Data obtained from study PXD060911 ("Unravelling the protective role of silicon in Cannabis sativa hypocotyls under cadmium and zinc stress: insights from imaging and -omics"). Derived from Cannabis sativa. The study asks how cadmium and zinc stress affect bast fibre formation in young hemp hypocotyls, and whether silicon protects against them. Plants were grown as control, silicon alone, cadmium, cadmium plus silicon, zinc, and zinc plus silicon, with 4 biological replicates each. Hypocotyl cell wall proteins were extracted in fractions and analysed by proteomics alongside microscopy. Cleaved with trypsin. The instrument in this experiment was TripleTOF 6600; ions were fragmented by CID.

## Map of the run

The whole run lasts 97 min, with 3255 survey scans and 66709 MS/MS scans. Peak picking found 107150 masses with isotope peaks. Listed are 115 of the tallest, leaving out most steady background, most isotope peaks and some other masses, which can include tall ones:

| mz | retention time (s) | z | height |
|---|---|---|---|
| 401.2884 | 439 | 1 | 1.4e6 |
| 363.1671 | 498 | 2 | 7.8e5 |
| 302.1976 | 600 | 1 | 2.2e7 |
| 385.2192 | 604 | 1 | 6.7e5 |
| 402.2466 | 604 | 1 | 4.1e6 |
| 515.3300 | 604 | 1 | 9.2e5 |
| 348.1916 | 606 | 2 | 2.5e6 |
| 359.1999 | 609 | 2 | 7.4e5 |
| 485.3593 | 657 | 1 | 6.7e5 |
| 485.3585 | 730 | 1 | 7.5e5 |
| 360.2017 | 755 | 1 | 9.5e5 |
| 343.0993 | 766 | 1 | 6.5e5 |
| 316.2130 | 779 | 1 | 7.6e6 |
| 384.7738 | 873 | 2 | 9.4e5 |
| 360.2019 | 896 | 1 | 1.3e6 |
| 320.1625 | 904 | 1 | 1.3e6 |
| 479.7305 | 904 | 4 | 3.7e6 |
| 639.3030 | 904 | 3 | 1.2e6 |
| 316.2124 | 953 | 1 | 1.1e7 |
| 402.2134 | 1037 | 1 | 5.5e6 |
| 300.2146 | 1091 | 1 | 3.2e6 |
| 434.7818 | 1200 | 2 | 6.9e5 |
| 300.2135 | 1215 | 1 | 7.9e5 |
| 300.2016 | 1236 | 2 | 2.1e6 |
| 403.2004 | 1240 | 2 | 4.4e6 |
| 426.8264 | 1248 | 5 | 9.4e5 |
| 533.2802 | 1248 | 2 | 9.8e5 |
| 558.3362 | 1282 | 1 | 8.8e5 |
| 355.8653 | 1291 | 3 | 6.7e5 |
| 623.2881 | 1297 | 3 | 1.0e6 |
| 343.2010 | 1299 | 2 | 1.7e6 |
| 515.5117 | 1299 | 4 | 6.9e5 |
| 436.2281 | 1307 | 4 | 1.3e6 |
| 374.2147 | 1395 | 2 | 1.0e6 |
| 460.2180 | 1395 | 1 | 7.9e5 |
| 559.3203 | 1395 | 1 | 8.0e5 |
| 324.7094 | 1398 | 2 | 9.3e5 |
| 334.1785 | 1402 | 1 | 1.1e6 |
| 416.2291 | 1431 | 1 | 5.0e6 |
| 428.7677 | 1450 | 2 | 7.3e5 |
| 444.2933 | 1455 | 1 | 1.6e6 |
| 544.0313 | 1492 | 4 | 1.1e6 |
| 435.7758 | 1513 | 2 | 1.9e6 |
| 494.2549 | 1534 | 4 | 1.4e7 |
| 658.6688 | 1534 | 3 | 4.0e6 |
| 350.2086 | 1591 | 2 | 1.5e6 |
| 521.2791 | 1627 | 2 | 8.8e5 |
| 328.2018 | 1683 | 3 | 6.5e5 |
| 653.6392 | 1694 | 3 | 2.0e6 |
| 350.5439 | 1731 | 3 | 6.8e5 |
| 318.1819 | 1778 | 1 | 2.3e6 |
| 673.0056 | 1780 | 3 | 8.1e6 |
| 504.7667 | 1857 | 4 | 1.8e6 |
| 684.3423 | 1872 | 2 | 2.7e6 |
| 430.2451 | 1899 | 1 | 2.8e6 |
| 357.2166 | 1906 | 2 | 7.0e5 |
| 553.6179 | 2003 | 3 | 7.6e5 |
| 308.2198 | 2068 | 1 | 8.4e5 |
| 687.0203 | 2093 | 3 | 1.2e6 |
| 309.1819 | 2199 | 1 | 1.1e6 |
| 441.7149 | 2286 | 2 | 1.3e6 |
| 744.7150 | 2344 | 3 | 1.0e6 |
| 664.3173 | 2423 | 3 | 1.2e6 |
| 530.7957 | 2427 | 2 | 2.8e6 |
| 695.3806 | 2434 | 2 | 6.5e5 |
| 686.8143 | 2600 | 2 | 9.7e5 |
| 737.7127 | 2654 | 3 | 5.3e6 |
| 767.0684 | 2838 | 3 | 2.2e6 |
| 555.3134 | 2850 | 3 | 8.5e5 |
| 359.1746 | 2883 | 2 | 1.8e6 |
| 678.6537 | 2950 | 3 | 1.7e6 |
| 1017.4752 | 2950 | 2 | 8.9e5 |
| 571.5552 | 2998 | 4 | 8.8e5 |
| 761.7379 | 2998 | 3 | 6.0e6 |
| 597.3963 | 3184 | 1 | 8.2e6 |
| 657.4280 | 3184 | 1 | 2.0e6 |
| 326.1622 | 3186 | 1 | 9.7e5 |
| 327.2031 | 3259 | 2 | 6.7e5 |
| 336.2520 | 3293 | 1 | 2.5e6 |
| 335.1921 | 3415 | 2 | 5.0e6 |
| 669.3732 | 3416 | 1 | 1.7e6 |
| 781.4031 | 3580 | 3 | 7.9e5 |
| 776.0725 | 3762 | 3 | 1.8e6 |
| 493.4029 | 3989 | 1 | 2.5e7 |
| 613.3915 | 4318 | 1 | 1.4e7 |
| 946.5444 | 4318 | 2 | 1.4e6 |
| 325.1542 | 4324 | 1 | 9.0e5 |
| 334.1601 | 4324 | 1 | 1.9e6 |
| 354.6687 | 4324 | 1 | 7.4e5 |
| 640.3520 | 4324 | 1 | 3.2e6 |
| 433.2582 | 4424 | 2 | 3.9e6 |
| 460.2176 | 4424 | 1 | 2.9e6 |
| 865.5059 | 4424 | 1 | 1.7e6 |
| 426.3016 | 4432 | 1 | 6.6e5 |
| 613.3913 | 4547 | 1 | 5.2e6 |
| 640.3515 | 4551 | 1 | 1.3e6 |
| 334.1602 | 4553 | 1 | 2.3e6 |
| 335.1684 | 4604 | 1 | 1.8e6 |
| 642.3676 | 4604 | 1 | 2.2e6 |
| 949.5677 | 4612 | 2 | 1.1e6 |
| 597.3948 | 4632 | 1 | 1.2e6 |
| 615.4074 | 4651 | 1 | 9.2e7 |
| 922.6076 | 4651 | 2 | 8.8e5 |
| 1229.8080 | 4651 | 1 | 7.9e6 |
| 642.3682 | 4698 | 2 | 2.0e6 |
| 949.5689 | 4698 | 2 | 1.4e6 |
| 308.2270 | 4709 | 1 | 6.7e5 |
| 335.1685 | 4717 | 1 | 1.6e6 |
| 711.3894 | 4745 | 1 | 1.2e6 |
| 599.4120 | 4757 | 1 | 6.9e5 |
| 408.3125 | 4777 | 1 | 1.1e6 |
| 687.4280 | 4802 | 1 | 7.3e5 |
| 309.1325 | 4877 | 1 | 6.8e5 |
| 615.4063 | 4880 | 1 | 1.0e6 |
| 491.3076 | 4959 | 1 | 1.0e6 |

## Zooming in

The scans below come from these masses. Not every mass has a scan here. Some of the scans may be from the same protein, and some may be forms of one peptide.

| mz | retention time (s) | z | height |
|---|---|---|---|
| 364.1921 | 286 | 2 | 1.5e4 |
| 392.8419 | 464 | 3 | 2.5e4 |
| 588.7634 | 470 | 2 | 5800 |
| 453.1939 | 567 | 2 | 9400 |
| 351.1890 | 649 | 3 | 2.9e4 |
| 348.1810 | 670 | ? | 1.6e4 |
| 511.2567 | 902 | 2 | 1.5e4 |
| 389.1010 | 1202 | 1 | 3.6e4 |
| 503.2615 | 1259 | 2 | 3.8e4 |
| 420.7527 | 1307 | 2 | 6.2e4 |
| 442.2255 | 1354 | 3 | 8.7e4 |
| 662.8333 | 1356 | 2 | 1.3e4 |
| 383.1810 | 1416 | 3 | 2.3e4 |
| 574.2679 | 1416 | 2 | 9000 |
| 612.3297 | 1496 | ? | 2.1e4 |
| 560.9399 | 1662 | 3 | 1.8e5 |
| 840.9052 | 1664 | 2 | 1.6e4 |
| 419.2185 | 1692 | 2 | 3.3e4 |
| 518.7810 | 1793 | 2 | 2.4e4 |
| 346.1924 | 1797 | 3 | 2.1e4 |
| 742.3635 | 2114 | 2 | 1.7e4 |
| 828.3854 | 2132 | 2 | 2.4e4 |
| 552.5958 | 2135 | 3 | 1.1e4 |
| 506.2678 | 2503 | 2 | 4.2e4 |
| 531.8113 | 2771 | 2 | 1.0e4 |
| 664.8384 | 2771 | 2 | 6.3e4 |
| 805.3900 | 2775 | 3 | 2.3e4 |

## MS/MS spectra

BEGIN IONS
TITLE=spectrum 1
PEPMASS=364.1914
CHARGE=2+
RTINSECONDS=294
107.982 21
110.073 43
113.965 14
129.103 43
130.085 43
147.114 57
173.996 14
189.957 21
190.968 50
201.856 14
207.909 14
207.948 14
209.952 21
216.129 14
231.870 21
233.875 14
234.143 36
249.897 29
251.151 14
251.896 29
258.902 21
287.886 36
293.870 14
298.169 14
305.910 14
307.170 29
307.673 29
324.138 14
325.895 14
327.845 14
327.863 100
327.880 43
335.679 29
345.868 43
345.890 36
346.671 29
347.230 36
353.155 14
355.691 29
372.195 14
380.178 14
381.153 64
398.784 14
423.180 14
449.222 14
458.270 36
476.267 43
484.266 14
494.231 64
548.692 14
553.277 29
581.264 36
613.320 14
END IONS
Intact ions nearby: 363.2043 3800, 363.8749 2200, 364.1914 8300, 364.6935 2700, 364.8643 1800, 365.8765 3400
Annotated peaks:
- y1 +K, 147.114
- y2 +S, 234.143
- y3 +L, 347.230
- y4 +E, 476.267
- y5 +H, 613.320
- y5^2, 307.170
- y6^2 +G, 335.679
- b4, 381.153
- b5 +L, 494.231
- b6 +S, 581.264
- y1-H2O, 129.103
- y1-NH3, 130.085
- y5-H2O^2, 298.169
- a4, 353.155
- imm. H, 110.073
Putative IDs: {"GGHELSK": "almost certain, 98%"}
From: Superoxide dismutase [Cu-Zn] (G4B88_005411, A0A7J6HB40)

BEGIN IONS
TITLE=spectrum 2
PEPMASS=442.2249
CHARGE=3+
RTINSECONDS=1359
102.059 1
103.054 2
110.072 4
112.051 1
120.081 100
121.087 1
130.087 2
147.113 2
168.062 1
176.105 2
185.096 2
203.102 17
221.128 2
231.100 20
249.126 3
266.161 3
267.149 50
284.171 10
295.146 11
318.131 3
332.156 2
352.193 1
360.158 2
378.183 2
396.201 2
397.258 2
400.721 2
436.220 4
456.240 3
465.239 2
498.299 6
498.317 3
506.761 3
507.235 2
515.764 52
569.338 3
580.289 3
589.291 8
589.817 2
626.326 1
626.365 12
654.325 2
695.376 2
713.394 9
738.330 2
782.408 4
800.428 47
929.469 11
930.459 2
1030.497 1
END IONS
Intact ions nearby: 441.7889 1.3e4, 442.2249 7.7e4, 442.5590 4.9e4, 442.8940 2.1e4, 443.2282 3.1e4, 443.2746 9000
Annotated peaks:
- y1 +K, 147.113
- y2 +H, 284.171
- y3 +L, 397.258
- y4 +T, 498.299
- y5 +A, 569.338
- y6 +G, 626.365
- y7 +S, 713.394
- y8 +S, 800.428
- y8^2, 400.721
- y9 +E, 929.469
- y9^2, 465.239
- y10^2 +T, 515.764
- y11^2 +F, 589.291
- b2 +FF, 295.146
- y1-NH3, 130.087
- y2-H2O, 266.161
- y7-H2O, 695.376
- y8-H2O, 782.408
- y9-H2O^2, 456.240
- y10-H2O^2, 506.761
- y11-H2O^2, 580.289
- b3-H2O, 378.183
- a2, 267.149
- prec-H2O^3, 436.220
- TE-CO internal, 203.102
- TE internal, 231.100
- TES internal, 318.131
- imm. H, 110.072
- imm. F, 120.081
Putative IDs: {"FFTESSGATLHK": "almost certain, 99%"}
From: non-reducing end alpha-L-arabinofuranosidase (LOC115725031, A0A803QAR9)

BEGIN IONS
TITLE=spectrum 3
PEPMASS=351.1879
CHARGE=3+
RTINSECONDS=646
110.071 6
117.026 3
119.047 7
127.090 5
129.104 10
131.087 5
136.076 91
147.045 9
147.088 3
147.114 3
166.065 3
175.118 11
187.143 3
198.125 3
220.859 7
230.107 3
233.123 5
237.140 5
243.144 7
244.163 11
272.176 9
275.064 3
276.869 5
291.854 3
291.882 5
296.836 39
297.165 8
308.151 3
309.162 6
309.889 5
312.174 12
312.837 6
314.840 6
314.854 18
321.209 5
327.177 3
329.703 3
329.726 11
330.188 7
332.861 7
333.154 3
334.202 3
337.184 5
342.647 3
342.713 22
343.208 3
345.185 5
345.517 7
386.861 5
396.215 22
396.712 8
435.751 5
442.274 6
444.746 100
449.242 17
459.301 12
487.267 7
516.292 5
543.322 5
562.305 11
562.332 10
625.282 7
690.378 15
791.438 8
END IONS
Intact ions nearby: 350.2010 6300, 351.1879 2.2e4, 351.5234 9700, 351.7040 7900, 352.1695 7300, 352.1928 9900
Annotated peaks:
- y1 +R, 175.118
- y2 +H, 312.174
- y3 +H, 449.242
- y4 +L, 562.332
- y5 +Q, 690.378
- y6 +T, 791.438
- y6^2, 396.215
- y7^2 +P, 444.746
- y5-NH3^2, 337.184
- prec-H2O^3, 345.185
- prec-NH3^3, 345.517
- imm. H, 110.071
- imm. Y, 136.076
Putative IDs: {"YPTQLHHR": "almost certain, 98%"}
From: Endoglucanase (G4B88_014880, A0A7J6I9Z8)

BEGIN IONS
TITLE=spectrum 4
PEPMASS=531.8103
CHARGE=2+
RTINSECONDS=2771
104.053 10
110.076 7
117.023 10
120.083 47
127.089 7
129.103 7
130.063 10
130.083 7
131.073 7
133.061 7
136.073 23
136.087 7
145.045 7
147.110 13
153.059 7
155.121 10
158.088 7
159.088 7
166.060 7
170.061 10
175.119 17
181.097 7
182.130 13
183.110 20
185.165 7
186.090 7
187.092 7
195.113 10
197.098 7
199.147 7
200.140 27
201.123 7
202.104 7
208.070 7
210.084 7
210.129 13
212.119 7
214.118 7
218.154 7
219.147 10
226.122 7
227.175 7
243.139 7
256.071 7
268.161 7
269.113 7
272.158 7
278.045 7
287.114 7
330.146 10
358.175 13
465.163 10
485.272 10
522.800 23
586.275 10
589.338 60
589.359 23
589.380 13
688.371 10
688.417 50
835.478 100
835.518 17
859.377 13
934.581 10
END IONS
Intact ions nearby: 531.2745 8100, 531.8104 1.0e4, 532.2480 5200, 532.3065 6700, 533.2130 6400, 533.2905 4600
Annotated peaks:
- y1 +R, 175.119
- y5, 589.338
- y6 +V, 688.417
- y7 +F, 835.478
- b3-NH3, 358.175
- a2, 200.140
- prec-H2O^2, 522.800
- imm. F, 120.083
Putative IDs: {"QVFVGPFLR": "more likely than not, 75%", "something unlisted": "less likely, 25%"}
From: Polyadenylate-binding protein (F8388_007960, A0A7J6FTI7), if the peptide is right

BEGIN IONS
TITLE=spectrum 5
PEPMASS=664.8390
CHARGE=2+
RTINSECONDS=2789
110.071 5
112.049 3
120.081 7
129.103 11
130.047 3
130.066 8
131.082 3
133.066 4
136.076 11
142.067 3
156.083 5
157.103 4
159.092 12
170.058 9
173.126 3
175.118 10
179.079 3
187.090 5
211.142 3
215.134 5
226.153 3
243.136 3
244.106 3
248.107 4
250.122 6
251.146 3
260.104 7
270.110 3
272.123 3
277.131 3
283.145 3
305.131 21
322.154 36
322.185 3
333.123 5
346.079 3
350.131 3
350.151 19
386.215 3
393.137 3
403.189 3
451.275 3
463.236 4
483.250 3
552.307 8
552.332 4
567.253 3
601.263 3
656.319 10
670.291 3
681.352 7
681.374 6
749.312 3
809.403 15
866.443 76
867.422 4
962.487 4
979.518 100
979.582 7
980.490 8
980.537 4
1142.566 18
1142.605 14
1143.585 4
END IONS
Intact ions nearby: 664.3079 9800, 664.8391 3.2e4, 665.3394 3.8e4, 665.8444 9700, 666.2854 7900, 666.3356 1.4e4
Annotated peaks:
- y1 +R, 175.118
- y3 +YL, 451.275
- y4 +T, 552.307
- y5 +E, 681.352
- y6 +Q, 809.403
- y7 +G, 866.443
- y8 +L, 979.518
- y9 +Y, 1142.566
- b2 +WY, 350.151
- b3 +L, 463.236
- y8-NH3, 962.487
- a2, 322.154
- prec-NH3^2, 656.319
- imm. Y, 136.076
- imm. W, 159.092
Putative IDs: {"WYLGQETYLR": "almost certain, 99%"}
From: Monocopper oxidase-like protein SKS1 (A0A803NVS3)

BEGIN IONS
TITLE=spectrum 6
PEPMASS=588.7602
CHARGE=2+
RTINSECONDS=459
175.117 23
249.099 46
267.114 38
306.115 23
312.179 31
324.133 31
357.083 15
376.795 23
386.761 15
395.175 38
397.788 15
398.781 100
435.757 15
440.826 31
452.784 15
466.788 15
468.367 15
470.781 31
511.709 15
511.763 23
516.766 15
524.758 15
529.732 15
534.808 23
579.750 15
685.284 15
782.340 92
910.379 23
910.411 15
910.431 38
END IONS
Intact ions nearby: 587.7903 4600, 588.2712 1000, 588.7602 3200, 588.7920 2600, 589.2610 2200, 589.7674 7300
Annotated peaks:
- y1 +R, 175.117
- y2 +H, 312.179
- y5 +EDE, 685.284
- y6 +P, 782.340
- y8 +GA, 910.411
- b2 +EH, 267.114
- b3 +G, 324.133
- b4 +A, 395.175
- b2-H2O, 249.099
- b3-H2O, 306.115
- prec-H2O^2, 579.750
Putative IDs: {"EHGAPEDEHR": "almost certain, 99%"}
From: Superoxide dismutase [Cu-Zn] (G4B88_005411, A0A7J6HB40)

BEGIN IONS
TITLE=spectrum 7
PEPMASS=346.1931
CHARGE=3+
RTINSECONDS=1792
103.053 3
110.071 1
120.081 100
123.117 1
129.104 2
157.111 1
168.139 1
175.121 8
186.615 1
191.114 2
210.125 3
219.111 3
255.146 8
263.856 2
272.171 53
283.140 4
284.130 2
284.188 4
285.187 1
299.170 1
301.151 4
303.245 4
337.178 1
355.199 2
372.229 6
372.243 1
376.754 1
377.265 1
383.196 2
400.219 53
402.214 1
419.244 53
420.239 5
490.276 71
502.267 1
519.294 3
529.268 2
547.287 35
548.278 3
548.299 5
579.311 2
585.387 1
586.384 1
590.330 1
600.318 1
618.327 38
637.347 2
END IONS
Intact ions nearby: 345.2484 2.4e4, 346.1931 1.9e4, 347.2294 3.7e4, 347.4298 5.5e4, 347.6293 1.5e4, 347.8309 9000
Annotated peaks:
- y1 +R, 175.121
- y2 +P, 272.171
- y3 +F, 419.244
- y3^2, 210.125
- y4 +A, 490.276
- y5 +F, 637.347
- b3 +KGD, 301.151
- b4 +V, 400.219
- b5 +F, 547.287
- b6 +A, 618.327
- b7^2 +F, 383.196
- y2-NH3, 255.146
- y3-NH3, 402.214
- b3-H2O, 283.140
- b6-H2O, 600.318
- a5, 519.294
- a6, 590.330
- FA internal, 219.111
- imm. F, 120.081
Putative IDs: {"KGDVFAFPR": "almost certain, 99%"}
From: Germin-like protein (G4B88_029634, A0A7J6EXR1)

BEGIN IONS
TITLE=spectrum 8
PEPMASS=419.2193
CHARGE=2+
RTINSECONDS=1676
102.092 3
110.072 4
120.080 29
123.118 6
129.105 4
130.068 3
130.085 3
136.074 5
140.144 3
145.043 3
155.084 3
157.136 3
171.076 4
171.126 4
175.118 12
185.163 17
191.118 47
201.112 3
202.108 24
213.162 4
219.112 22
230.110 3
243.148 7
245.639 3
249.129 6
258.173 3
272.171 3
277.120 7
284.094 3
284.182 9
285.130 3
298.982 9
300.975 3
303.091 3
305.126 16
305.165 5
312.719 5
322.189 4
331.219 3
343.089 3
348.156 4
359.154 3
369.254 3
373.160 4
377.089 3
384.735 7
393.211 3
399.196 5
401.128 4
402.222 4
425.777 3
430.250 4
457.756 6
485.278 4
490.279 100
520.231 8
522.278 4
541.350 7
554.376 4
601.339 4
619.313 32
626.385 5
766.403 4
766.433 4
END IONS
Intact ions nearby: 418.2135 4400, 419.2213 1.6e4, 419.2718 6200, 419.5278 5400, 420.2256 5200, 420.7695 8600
Annotated peaks:
- y1 +R, 175.118
- y2 +F, 322.189
- y4 +PA, 490.279
- y4^2, 245.639
- y5 +E, 619.313
- y6 +F, 766.403
- b2 +AF, 219.112
- b3 +E, 348.156
- y2-NH3, 305.165
- a2, 191.118
- FE internal, 277.120
- imm. F, 120.080
Putative IDs: {"AFEPAFR": "about even, 40%", "something unlisted": "about even, 60%"}
From: RRM domain-containing protein (G4B88_027974, A0A7J6I6L8), if the peptide is right

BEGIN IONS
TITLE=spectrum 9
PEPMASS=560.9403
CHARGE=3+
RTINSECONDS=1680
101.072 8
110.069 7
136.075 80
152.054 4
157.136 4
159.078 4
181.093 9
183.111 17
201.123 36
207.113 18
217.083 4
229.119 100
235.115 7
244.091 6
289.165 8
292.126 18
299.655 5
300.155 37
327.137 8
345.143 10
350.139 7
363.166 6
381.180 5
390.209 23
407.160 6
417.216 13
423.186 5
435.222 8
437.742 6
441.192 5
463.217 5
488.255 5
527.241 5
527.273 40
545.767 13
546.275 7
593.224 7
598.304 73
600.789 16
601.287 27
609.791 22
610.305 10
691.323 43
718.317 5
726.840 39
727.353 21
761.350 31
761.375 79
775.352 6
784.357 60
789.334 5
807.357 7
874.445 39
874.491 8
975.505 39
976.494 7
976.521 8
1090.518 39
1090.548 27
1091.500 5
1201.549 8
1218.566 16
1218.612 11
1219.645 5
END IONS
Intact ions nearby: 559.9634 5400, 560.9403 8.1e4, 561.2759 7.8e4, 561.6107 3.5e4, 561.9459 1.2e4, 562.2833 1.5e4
Annotated peaks:
- y2 +NR, 289.165
- y3 +T, 390.209
- y4 +H, 527.273
- y5 +A, 598.304
- y5^2, 299.655
- y6 +Y, 761.375
- y7 +L, 874.445
- y8 +T, 975.505
- y8^2, 488.255
- y9 +D, 1090.518
- y9^2, 545.767
- y10 +Q, 1218.566
- y10^2, 609.791
- y11^2 +Y, 691.323
- y12^2 +A, 726.840
- y13^2 +D, 784.357
- b2 +ID, 229.119
- b3 +A, 300.155
- b4 +Y, 463.217
- b7 +QDT, 807.357
- y10-NH3, 1201.549
- y10-H2O^2, 600.789
- y10-NH3^2, 601.287
- y13-H2O^2, 775.352
- b7-H2O, 789.334
- a2, 201.123
- a4, 435.222
- DT internal, 217.083
- QD internal, 244.091
- YQ internal, 292.126
- AYQ internal, 363.166
- imm. Q, 101.072
- imm. H, 110.069
- imm. Y, 136.075
Putative IDs: {"IDAYQDTLYAHTNR": "almost certain, 99%"}
From: Pectinesterase (F8388_027176, A0A7J6FP55)

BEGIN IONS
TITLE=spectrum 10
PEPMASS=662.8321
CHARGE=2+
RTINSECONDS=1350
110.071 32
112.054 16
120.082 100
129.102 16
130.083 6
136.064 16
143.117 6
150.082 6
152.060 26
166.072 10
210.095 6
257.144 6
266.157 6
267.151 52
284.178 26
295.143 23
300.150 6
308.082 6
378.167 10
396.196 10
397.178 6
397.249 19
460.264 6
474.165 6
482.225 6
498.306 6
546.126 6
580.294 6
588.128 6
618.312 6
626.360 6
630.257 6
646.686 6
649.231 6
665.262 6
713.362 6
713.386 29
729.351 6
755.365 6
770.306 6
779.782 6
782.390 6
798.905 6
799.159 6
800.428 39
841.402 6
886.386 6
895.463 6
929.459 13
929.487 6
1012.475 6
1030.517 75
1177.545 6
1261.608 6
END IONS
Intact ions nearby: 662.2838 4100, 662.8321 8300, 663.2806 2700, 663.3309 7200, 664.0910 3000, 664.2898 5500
The same neutral mass as scan 2, in a different charge state and at about the same time. Recurring here: that scan's b2, y3, y4, y6, y7, y8 and y9.
Annotated peaks:
- y3 +LHK, 397.249
- y4 +T, 498.306
- y6 +GA, 626.360
- y7 +S, 713.386
- y8 +S, 800.428
- y9 +E, 929.459
- y10 +T, 1030.517
- b2 +FF, 295.143
- b3 +T, 396.196
- y1-H2O, 129.102
- y11-H2O^2, 580.294
- a2, 267.151
- FTE internal, 378.167
- imm. H, 110.071
- imm. F, 120.082
Putative IDs: {"FFTESSGATLHK": "almost certain, 99%"}
From: non-reducing end alpha-L-arabinofuranosidase (LOC115725031, A0A803QAR9)

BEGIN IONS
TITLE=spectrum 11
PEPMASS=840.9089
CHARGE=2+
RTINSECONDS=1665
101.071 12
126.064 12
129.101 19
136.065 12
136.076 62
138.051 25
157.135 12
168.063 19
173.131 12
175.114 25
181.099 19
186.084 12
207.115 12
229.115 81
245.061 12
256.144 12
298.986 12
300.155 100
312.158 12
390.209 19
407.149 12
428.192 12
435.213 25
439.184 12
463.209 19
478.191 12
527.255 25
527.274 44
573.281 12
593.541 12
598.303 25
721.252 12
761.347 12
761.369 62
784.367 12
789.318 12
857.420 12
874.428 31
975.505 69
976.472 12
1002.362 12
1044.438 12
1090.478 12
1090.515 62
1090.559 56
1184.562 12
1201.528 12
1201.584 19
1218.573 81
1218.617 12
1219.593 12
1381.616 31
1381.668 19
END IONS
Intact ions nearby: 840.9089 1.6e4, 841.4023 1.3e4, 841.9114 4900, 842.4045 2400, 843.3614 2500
Same neutral mass as scan 9, in a different charge state and at about the same time. Shared peaks include scan 9's y3, y4, y5, y6, y8, y9, y10 and y13^2.
Annotated peaks:
- y3 +TNR, 390.209
- y4 +H, 527.274
- y5 +A, 598.303
- y6 +Y, 761.369
- y8 +TL, 975.505
- y9 +D, 1090.515
- y10 +Q, 1218.573
- y11 +Y, 1381.668
- y13^2 +DA, 784.367
- b2 +ID, 229.115
- b3 +A, 300.155
- y7-NH3, 857.420
- DAYQ internal, 478.191
- imm. Q, 101.071
- imm. Y, 136.076
Putative IDs: {"IDAYQDTLYAHTNR": "almost certain, 99%"}
From: Pectinesterase (F8388_027176, A0A7J6FP55)

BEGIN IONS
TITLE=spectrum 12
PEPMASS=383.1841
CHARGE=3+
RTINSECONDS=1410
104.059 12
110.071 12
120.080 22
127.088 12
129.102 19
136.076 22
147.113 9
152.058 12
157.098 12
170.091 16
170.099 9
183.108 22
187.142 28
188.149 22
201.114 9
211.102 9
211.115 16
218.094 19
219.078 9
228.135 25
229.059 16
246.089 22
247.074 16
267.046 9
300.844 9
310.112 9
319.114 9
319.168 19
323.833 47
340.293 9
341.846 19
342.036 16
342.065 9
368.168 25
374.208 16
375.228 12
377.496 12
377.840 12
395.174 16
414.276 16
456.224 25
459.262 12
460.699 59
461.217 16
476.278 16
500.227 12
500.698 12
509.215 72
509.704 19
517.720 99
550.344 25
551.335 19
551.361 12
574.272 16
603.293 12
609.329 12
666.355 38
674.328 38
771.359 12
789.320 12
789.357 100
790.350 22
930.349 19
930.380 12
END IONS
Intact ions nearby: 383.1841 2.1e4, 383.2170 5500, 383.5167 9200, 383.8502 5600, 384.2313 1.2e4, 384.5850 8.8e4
Annotated peaks:
- y1 +K, 147.113
- y3 +GD, 319.168
- y4 +H, 456.224
- y5 +F, 603.293
- y6 +A, 674.328
- y7 +D, 789.357
- y7^2, 395.174
- y8^2 +M, 460.699
- y9^2 +N, 517.720
- b2 +LN, 228.135
- y1-H2O, 129.102
- y9-NH3^2, 509.215
- prec-NH3^3, 377.496
- imm. H, 110.071
- imm. F, 120.080
Putative IDs: {"LNMDAFHGDK": "highly likely, 90%"}
From: Uncharacterized protein (F8388_025858, A0A7J6FCF1)

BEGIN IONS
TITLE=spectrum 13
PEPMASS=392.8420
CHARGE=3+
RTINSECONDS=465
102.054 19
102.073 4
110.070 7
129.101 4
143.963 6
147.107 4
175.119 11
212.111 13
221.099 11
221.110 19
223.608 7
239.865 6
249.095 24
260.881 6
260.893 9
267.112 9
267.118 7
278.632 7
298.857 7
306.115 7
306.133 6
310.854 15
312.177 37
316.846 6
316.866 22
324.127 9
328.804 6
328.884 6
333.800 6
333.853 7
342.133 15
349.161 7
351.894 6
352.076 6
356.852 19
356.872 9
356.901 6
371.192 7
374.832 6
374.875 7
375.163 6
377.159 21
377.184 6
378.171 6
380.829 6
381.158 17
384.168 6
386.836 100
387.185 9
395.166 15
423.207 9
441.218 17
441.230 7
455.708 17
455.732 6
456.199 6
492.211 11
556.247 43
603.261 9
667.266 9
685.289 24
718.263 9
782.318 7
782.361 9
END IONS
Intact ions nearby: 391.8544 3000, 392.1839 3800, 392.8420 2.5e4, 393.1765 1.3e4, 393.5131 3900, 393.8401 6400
The same neutral mass as scan 6, in a different charge state and at about the same time. Recurring here: scan 6's b2, b3, b4, y1, y2 and y5.
Annotated peaks:
- y1 +R, 175.119
- y2 +H, 312.177
- y3 +E, 441.218
- y3^2, 221.110
- y4 +D, 556.247
- y4^2, 278.632
- y5 +E, 685.289
- y8^2 +GAP, 455.708
- b2 +EH, 267.112
- b3 +G, 324.127
- b4 +A, 395.166
- b5 +P, 492.211
- y3-H2O, 423.207
- y3-H2O^2, 212.111
- b2-H2O, 249.095
- b3-H2O, 306.115
- b4-H2O, 377.159
- b6-H2O, 603.261
- a1, 102.054
- prec-H2O^3, 386.836
- imm. H, 110.070
Putative IDs: {"EHGAPEDEHR": "almost certain, 99%"}
From: Superoxide dismutase [Cu-Zn] (G4B88_005411, A0A7J6HB40)

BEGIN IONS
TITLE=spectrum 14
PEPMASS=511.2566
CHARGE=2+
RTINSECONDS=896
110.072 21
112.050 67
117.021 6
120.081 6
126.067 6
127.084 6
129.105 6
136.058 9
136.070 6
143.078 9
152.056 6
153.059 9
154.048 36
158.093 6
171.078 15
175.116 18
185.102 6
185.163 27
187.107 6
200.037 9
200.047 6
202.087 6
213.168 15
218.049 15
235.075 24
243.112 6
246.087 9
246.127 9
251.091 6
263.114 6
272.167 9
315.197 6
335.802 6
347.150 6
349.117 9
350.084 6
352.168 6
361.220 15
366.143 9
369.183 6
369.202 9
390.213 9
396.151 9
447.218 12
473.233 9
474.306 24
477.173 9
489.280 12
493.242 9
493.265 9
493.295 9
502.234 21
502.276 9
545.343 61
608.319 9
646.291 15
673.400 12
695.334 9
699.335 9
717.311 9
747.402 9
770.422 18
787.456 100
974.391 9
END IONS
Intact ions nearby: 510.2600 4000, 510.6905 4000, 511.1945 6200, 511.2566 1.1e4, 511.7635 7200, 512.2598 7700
Annotated peaks:
- y1 +R, 175.116
- y3 +SV, 361.220
- y4 +L, 474.306
- y5 +A, 545.343
- y6 +Q, 673.400
- y7 +N, 787.456
- b2 +SM[Oxidation], 235.075
- b3 +N, 349.117
- b4 +Q, 477.173
- y1-NH3, 158.093
- y7-NH3, 770.422
- b2-CH4SO, 171.078
Putative IDs: {"SM[Oxidation]NQALSVR": "almost certain, 99%"}
From: Monocopper oxidase-like protein SKS1 (A0A803NVS3)

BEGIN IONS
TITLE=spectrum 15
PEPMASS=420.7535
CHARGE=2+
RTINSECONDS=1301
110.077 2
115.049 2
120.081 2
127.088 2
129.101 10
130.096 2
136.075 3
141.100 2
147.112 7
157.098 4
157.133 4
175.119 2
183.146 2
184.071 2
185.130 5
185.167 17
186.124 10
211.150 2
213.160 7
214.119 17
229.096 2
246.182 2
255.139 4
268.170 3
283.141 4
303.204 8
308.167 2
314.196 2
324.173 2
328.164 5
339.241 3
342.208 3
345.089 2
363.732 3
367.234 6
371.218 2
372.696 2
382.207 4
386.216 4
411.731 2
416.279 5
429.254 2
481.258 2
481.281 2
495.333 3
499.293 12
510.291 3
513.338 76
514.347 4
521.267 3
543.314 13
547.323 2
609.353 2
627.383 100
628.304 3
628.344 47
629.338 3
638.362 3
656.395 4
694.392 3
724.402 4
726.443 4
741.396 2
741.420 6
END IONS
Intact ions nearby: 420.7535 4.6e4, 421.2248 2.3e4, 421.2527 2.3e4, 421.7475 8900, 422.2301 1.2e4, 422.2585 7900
Annotated peaks:
- y1 +K, 147.112
- y2 +V, 246.182
- y3 +G, 303.204
- y4 +L, 416.279
- y5 +P, 513.338
- y6 +N, 627.383
- y6^2, 314.196
- y7 +V, 726.443
- y7^2, 363.732
- b2 +GG, 115.049
- b3 +V, 214.119
- b4 +N, 328.164
- b8, 694.392
- y1-H2O, 129.101
- b6-NH3, 521.267
- a3, 186.124
- GV internal, 157.098
- PLGV internal, 367.234
- NPLG internal, 382.207
Putative IDs: {"GGVNPLGVK": "almost certain, 99%"}
From: a variant or close relative of Uncharacterized protein (LOC115725002, A0A803Q8A1)

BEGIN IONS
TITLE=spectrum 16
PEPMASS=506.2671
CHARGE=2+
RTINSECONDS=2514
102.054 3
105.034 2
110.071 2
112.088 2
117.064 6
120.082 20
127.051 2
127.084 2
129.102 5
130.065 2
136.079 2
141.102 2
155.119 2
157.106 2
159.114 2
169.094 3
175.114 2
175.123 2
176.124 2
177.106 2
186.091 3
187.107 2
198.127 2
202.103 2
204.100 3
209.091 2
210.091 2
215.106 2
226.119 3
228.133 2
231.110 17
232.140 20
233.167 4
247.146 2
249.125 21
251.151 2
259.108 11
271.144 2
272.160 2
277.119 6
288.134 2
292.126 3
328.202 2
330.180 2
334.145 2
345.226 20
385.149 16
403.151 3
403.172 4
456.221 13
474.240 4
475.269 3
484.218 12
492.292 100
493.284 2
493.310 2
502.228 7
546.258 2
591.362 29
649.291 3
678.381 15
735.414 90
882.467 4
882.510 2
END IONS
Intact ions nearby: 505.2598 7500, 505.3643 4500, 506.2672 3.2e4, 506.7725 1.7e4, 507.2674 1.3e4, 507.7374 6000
Annotated peaks:
- y2 +GR, 232.140
- y3 +I, 345.226
- y4 +F, 492.292
- y5 +V, 591.362
- y7 +GS, 735.414
- b2 +EF, 277.119
- b3 +G, 334.145
- y3-NH3, 328.202
- y4-NH3, 475.269
- b2-H2O, 259.108
- b5-H2O, 502.228
- b6-H2O, 649.291
- a1, 102.054
- a2, 249.125
- SV-CO internal, 159.114
- SV internal, 187.107
- VF internal, 247.146
- imm. R-NH3, 112.088
- imm. F, 120.082
Putative IDs: {"EFGSVFIGR": "almost certain, 99%"}
From: Ribonuclease (F8388_003938, A0A7J6GP72)

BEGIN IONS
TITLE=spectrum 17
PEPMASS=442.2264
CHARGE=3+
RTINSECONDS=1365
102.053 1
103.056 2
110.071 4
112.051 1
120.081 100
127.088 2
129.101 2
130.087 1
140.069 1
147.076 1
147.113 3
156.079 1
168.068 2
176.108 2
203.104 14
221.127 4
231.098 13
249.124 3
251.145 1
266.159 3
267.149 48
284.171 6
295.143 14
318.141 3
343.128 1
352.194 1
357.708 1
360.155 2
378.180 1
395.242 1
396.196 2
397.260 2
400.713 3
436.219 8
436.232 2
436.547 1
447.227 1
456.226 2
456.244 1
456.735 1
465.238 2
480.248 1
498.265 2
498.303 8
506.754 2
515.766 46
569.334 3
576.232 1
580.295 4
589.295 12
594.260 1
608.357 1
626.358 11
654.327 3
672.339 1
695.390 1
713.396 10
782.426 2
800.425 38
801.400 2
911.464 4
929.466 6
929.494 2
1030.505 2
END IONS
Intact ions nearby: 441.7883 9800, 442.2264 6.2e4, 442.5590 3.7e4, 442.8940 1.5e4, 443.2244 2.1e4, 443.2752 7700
The same precursor as scan 2 and at about the same time. Shared peaks include that scan's y6, y7, y8, y8^2, y9, y9^2, y10^2 and y11^2.
Annotated peaks:
- y1 +K, 147.113
- y2 +H, 284.171
- y3 +L, 397.260
- y4 +T, 498.303
- y5 +A, 569.334
- y6 +G, 626.358
- y7 +S, 713.396
- y8 +S, 800.425
- y8^2, 400.713
- y9 +E, 929.466
- y9^2, 465.238
- y10 +T, 1030.505
- y10^2, 515.766
- y11^2 +F, 589.295
- b2 +FF, 295.143
- b3 +T, 396.196
- y1-H2O, 129.101
- y1-NH3, 130.087
- y2-H2O, 266.159
- y6-H2O, 608.357
- y7-H2O, 695.390
- y8-H2O, 782.426
- y9-H2O, 911.464
- y9-H2O^2, 456.226
- y10-H2O^2, 506.754
- y11-H2O^2, 580.295
- b3-H2O, 378.180
- b5-H2O, 594.260
- a2, 267.149
- prec-H2O^3, 436.219
- prec-NH3^3, 436.547
- TE-CO internal, 203.104
- FT-CO internal, 221.127
- TE internal, 231.098
- FT internal, 249.124
- imm. H, 110.071
- imm. F, 120.081
Putative IDs: {"FFTESSGATLHK": "almost certain, 99%"}
From: non-reducing end alpha-L-arabinofuranosidase (LOC115725031, A0A803QAR9)

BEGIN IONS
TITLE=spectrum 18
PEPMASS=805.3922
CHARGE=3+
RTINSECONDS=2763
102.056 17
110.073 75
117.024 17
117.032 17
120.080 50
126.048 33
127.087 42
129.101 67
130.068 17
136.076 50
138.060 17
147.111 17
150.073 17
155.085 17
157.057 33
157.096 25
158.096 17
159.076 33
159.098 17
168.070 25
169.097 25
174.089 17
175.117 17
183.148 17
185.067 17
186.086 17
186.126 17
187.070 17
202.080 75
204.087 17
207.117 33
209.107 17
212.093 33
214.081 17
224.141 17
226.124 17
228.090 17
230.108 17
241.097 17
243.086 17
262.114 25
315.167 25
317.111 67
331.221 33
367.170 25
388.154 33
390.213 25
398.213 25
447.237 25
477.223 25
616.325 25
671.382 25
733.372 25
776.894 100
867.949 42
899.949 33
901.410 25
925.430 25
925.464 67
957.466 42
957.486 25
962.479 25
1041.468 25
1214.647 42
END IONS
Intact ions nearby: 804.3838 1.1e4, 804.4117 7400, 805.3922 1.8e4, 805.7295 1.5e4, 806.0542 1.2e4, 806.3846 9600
Annotated peaks:
- y1 +R, 175.117
- y2 +R, 331.221
- y10^2, 616.325
- y12^2 +YA, 733.372
- y13^2 +S, 776.894
- y15^2 +M[Oxidation]V, 899.949
- y16^2 +D, 957.466
- b2 +NS, 202.080
- b3 +D, 317.111
- y10-NH3, 1214.647
- y15-CH4SO^2, 867.949
- y16-CH4SO^2, 925.464
- a2, 174.089
- VNT internal, 315.167
- imm. F, 120.080
- imm. Y, 136.076
Putative IDs: {"NSDAIDM[Oxidation]VSYAPLFVNTNDRR": "highly likely, 90%"}
From: non-reducing end alpha-L-arabinofuranosidase (LOC115725031, A0A803QAR9)

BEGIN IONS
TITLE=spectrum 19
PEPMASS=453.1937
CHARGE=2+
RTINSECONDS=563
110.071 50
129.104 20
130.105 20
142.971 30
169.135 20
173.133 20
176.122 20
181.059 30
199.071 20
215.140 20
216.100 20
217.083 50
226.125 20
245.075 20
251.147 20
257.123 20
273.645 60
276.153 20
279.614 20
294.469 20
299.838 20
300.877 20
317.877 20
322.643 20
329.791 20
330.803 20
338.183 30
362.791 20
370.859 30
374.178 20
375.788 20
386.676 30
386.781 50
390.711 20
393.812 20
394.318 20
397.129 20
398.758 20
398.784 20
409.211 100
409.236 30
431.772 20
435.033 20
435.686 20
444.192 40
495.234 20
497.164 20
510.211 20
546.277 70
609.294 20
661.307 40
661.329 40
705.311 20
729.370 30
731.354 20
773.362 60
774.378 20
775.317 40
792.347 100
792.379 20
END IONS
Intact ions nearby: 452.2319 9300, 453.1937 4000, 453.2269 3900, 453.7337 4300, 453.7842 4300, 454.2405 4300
Annotated peaks:
- y2 +YR, 338.183
- y3 +A, 409.211
- y4 +H, 546.277
- y4^2, 273.645
- y5 +D, 661.307
- b2 +DE, 245.075
- b4 +DH, 497.164
- y5-NH3^2, 322.643
- y6-H2O^2, 386.676
- a2, 217.083
- prec-H2O^2, 444.192
- imm. H, 110.071
Putative IDs: {"DEDHAYR": "more likely than not, 80%", "something unlisted": "less likely, 20%"}
From: Small ribosomal subunit protein eS1 (A0A803PHN5), if the peptide is right

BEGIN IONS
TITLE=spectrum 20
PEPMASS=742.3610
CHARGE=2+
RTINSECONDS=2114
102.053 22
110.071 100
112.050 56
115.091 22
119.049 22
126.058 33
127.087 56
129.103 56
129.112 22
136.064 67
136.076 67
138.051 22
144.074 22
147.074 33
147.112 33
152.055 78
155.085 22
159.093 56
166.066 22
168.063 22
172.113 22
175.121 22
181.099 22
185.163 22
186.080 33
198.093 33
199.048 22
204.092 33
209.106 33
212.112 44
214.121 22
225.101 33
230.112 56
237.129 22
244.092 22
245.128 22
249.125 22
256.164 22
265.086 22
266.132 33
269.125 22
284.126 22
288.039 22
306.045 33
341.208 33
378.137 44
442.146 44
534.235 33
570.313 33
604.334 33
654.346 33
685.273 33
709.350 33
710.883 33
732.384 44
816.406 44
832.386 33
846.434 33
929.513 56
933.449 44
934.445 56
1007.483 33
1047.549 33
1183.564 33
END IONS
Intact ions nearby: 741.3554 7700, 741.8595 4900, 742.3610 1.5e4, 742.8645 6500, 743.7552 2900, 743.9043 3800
Annotated peaks:
- y1 +K, 147.112
- y9, 816.406
- y10 +L, 929.513
- b3 +[Acetyl]-M[Oxidation]DH, 442.146
- b11, 1183.564
- y1-H2O, 129.103
- imm. H, 110.071
Putative IDs: {"[Acetyl]-M[Oxidation]DHLLSNISGGPGK": "less likely, 25%", "something unlisted": "more likely than not, 75%"}
From: Nodulin-related protein 1 (A0A803QQY0), if the peptide is right

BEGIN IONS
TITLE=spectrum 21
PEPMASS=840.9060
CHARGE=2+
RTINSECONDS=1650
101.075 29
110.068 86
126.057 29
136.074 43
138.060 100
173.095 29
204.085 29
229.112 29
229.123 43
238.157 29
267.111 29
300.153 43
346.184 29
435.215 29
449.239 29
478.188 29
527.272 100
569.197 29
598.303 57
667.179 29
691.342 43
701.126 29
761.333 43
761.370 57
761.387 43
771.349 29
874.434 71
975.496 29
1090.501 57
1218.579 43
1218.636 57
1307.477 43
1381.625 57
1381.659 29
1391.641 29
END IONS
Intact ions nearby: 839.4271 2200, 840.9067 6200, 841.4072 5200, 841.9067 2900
The same neutral mass as scan 9, in a different charge state. Recurring here: scan 9's b2, b3, y4, y5, y6, y8 and y10.
Annotated peaks:
- y4, 527.272
- y5 +A, 598.303
- y6 +Y, 761.370
- y8 +TL, 975.496
- y10 +QD, 1218.579
- y11 +Y, 1381.659
- y11^2, 691.342
- b2 +ID, 229.123
- b3 +A, 300.153
- TLYA internal, 449.239
- imm. Y, 136.074
Putative IDs: {"IDAYQDTLYAHTNR": "almost certain, 99%"}
From: Pectinesterase (F8388_027176, A0A7J6FP55)

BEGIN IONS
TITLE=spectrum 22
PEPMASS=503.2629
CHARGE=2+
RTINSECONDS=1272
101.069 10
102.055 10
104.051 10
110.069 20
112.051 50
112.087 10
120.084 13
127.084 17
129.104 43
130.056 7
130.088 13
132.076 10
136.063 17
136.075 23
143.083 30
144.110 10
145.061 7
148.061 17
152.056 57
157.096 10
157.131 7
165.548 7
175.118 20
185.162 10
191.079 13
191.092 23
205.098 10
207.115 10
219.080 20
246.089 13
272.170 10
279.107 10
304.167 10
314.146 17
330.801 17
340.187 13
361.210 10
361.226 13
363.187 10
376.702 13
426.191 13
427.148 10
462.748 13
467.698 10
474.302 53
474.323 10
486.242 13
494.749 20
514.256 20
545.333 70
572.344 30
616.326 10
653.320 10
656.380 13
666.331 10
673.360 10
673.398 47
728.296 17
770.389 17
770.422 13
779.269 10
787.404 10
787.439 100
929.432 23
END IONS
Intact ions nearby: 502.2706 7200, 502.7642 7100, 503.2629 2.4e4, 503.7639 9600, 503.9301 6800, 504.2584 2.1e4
Compared with scan 14, the neutral mass is about 15.99 Da lighter. Recurring here: scan 14's y1, y3, y4, y5, y6 and y7. Shifted by that mass: that scan's b2 to 219.080.
Annotated peaks:
- y1 +R, 175.118
- y3 +SV, 361.226
- y4 +L, 474.302
- y5 +A, 545.333
- y6 +Q, 673.398
- y7 +N, 787.439
- b2 +SM, 219.080
- y6-NH3, 656.380
- y7-NH3, 770.422
- prec-NH3^2, 494.749
- NQA internal, 314.146
- imm. M, 104.051
- imm. R-NH3, 112.087
Putative IDs: {"SMNQALSVR": "almost certain, 99%"}
From: Monocopper oxidase-like protein SKS1 (A0A803NVS3)

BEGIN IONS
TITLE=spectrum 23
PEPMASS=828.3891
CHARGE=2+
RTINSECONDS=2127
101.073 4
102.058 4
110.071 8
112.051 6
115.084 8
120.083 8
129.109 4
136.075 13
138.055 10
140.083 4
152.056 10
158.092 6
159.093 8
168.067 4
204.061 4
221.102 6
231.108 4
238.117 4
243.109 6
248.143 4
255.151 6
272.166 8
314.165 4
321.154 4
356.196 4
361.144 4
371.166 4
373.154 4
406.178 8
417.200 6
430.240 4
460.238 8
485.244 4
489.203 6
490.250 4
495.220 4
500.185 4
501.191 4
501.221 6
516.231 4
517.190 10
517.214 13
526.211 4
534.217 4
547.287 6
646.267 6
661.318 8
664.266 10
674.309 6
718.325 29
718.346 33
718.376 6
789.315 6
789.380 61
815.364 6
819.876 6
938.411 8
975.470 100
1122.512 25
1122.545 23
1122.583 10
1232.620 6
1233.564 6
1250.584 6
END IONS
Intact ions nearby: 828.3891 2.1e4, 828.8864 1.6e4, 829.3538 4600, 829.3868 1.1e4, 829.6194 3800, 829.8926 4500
Annotated peaks:
- y2 +PR, 272.166
- y5 +SST, 547.287
- y7 +GG, 661.318
- y8 +G, 718.346
- y9 +A, 789.380
- y10 +W, 975.470
- y11 +F, 1122.545
- y12 +Q, 1250.584
- b4, 406.178
- b8, 938.411
- y1-NH3, 158.092
- y3-NH3, 356.196
- y12-NH3, 1233.564
- y13-NH3^2, 674.309
- b5-NH3, 517.214
- b6-NH3, 664.266
- prec-NH3^2, 819.876
- NQ internal, 243.109
- GANQ internal, 371.166
- imm. F, 120.083
- imm. Y, 136.075
- imm. W, 159.093
Putative IDs: {"YGANQFWAGGGSSTPR": "almost certain, 99%"}
From: SCP domain-containing protein (A0A803PF73)

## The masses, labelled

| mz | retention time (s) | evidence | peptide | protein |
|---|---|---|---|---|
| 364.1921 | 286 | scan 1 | GGHELSK | Superoxide dismutase [Cu-Zn] (A0A7J6HB40) |
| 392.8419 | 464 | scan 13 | EHGAPEDEHR | Superoxide dismutase [Cu-Zn] (A0A7J6HB40) |
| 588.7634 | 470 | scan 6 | EHGAPEDEHR | Superoxide dismutase [Cu-Zn] (A0A7J6HB40) |
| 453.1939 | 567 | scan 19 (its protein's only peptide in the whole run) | DEDHAYR (uncertain) | Small ribosomal subunit protein eS1 (A0A803PHN5), if the peptide is right (rests on one peptide) |
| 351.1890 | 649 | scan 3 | YPTQLHHR | Endoglucanase (A0A7J6I9Z8) |
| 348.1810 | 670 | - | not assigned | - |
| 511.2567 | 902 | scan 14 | SM[Oxidation]NQALSVR | Monocopper oxidase-like protein SKS1 (A0A803NVS3) |
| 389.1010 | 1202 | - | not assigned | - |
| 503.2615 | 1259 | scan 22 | SMNQALSVR | Monocopper oxidase-like protein SKS1 (A0A803NVS3) |
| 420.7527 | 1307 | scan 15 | GGVNPLGVK | a variant or close relative of Uncharacterized protein (A0A803Q8A1) |
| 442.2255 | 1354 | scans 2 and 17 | FFTESSGATLHK | non-reducing end alpha-L-arabinofuranosidase (A0A803QAR9) |
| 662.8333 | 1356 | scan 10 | FFTESSGATLHK | non-reducing end alpha-L-arabinofuranosidase (A0A803QAR9) |
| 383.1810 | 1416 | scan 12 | LNMDAFHGDK | Uncharacterized protein (A0A7J6FCF1) |
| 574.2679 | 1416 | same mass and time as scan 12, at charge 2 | LNMDAFHGDK | Uncharacterized protein (A0A7J6FCF1) |
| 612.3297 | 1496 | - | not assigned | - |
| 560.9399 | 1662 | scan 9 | IDAYQDTLYAHTNR | Pectinesterase (A0A7J6FP55) |
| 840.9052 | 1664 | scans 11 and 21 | IDAYQDTLYAHTNR | Pectinesterase (A0A7J6FP55) |
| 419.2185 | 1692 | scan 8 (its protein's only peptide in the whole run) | AFEPAFR (only a guess) | RRM domain-containing protein (A0A7J6I6L8), if the peptide is right (rests on one peptide) |
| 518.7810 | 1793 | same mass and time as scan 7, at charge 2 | KGDVFAFPR | Germin-like protein (A0A7J6EXR1) |
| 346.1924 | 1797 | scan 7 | KGDVFAFPR | Germin-like protein (A0A7J6EXR1) |
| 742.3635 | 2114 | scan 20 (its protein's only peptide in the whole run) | [Acetyl]-M[Oxidation]DHLLSNISGGPGK (only a guess) | Nodulin-related protein 1 (A0A803QQY0), if the peptide is right (rests on one peptide) |
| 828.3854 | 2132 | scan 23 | YGANQFWAGGGSSTPR | SCP domain-containing protein (A0A803PF73) |
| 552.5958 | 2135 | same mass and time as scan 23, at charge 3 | YGANQFWAGGGSSTPR | SCP domain-containing protein (A0A803PF73) |
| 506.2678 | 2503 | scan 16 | EFGSVFIGR | Ribonuclease (A0A7J6GP72) |
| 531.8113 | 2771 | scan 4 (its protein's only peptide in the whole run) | QVFVGPFLR (uncertain) | Polyadenylate-binding protein (A0A7J6FTI7), if the peptide is right (rests on one peptide) |
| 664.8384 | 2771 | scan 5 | WYLGQETYLR | Monocopper oxidase-like protein SKS1 (A0A803NVS3) |
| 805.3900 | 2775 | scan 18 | NSDAIDM[Oxidation]VSYAPLFVNTNDRR | non-reducing end alpha-L-arabinofuranosidase (A0A803QAR9) |

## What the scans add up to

- Scans 1, 6 and 13: 2 peptides of Superoxide dismutase [Cu-Zn] (G4B88_005411, A0A7J6HB40). These scans cover residues 69-78 and 128-134 of its 152 residues.
- Scans 2, 10, 17 and 18: 2 peptides of non-reducing end alpha-L-arabinofuranosidase (LOC115725031, A0A803QAR9). These scans cover residues 488-508 and 532-543 of its 672 residues.
- Scans 5, 14 and 22: 2 peptides of Monocopper oxidase-like protein SKS1 (A0A803NVS3). These scans cover residues 339-347 and 524-533 of its 686 residues.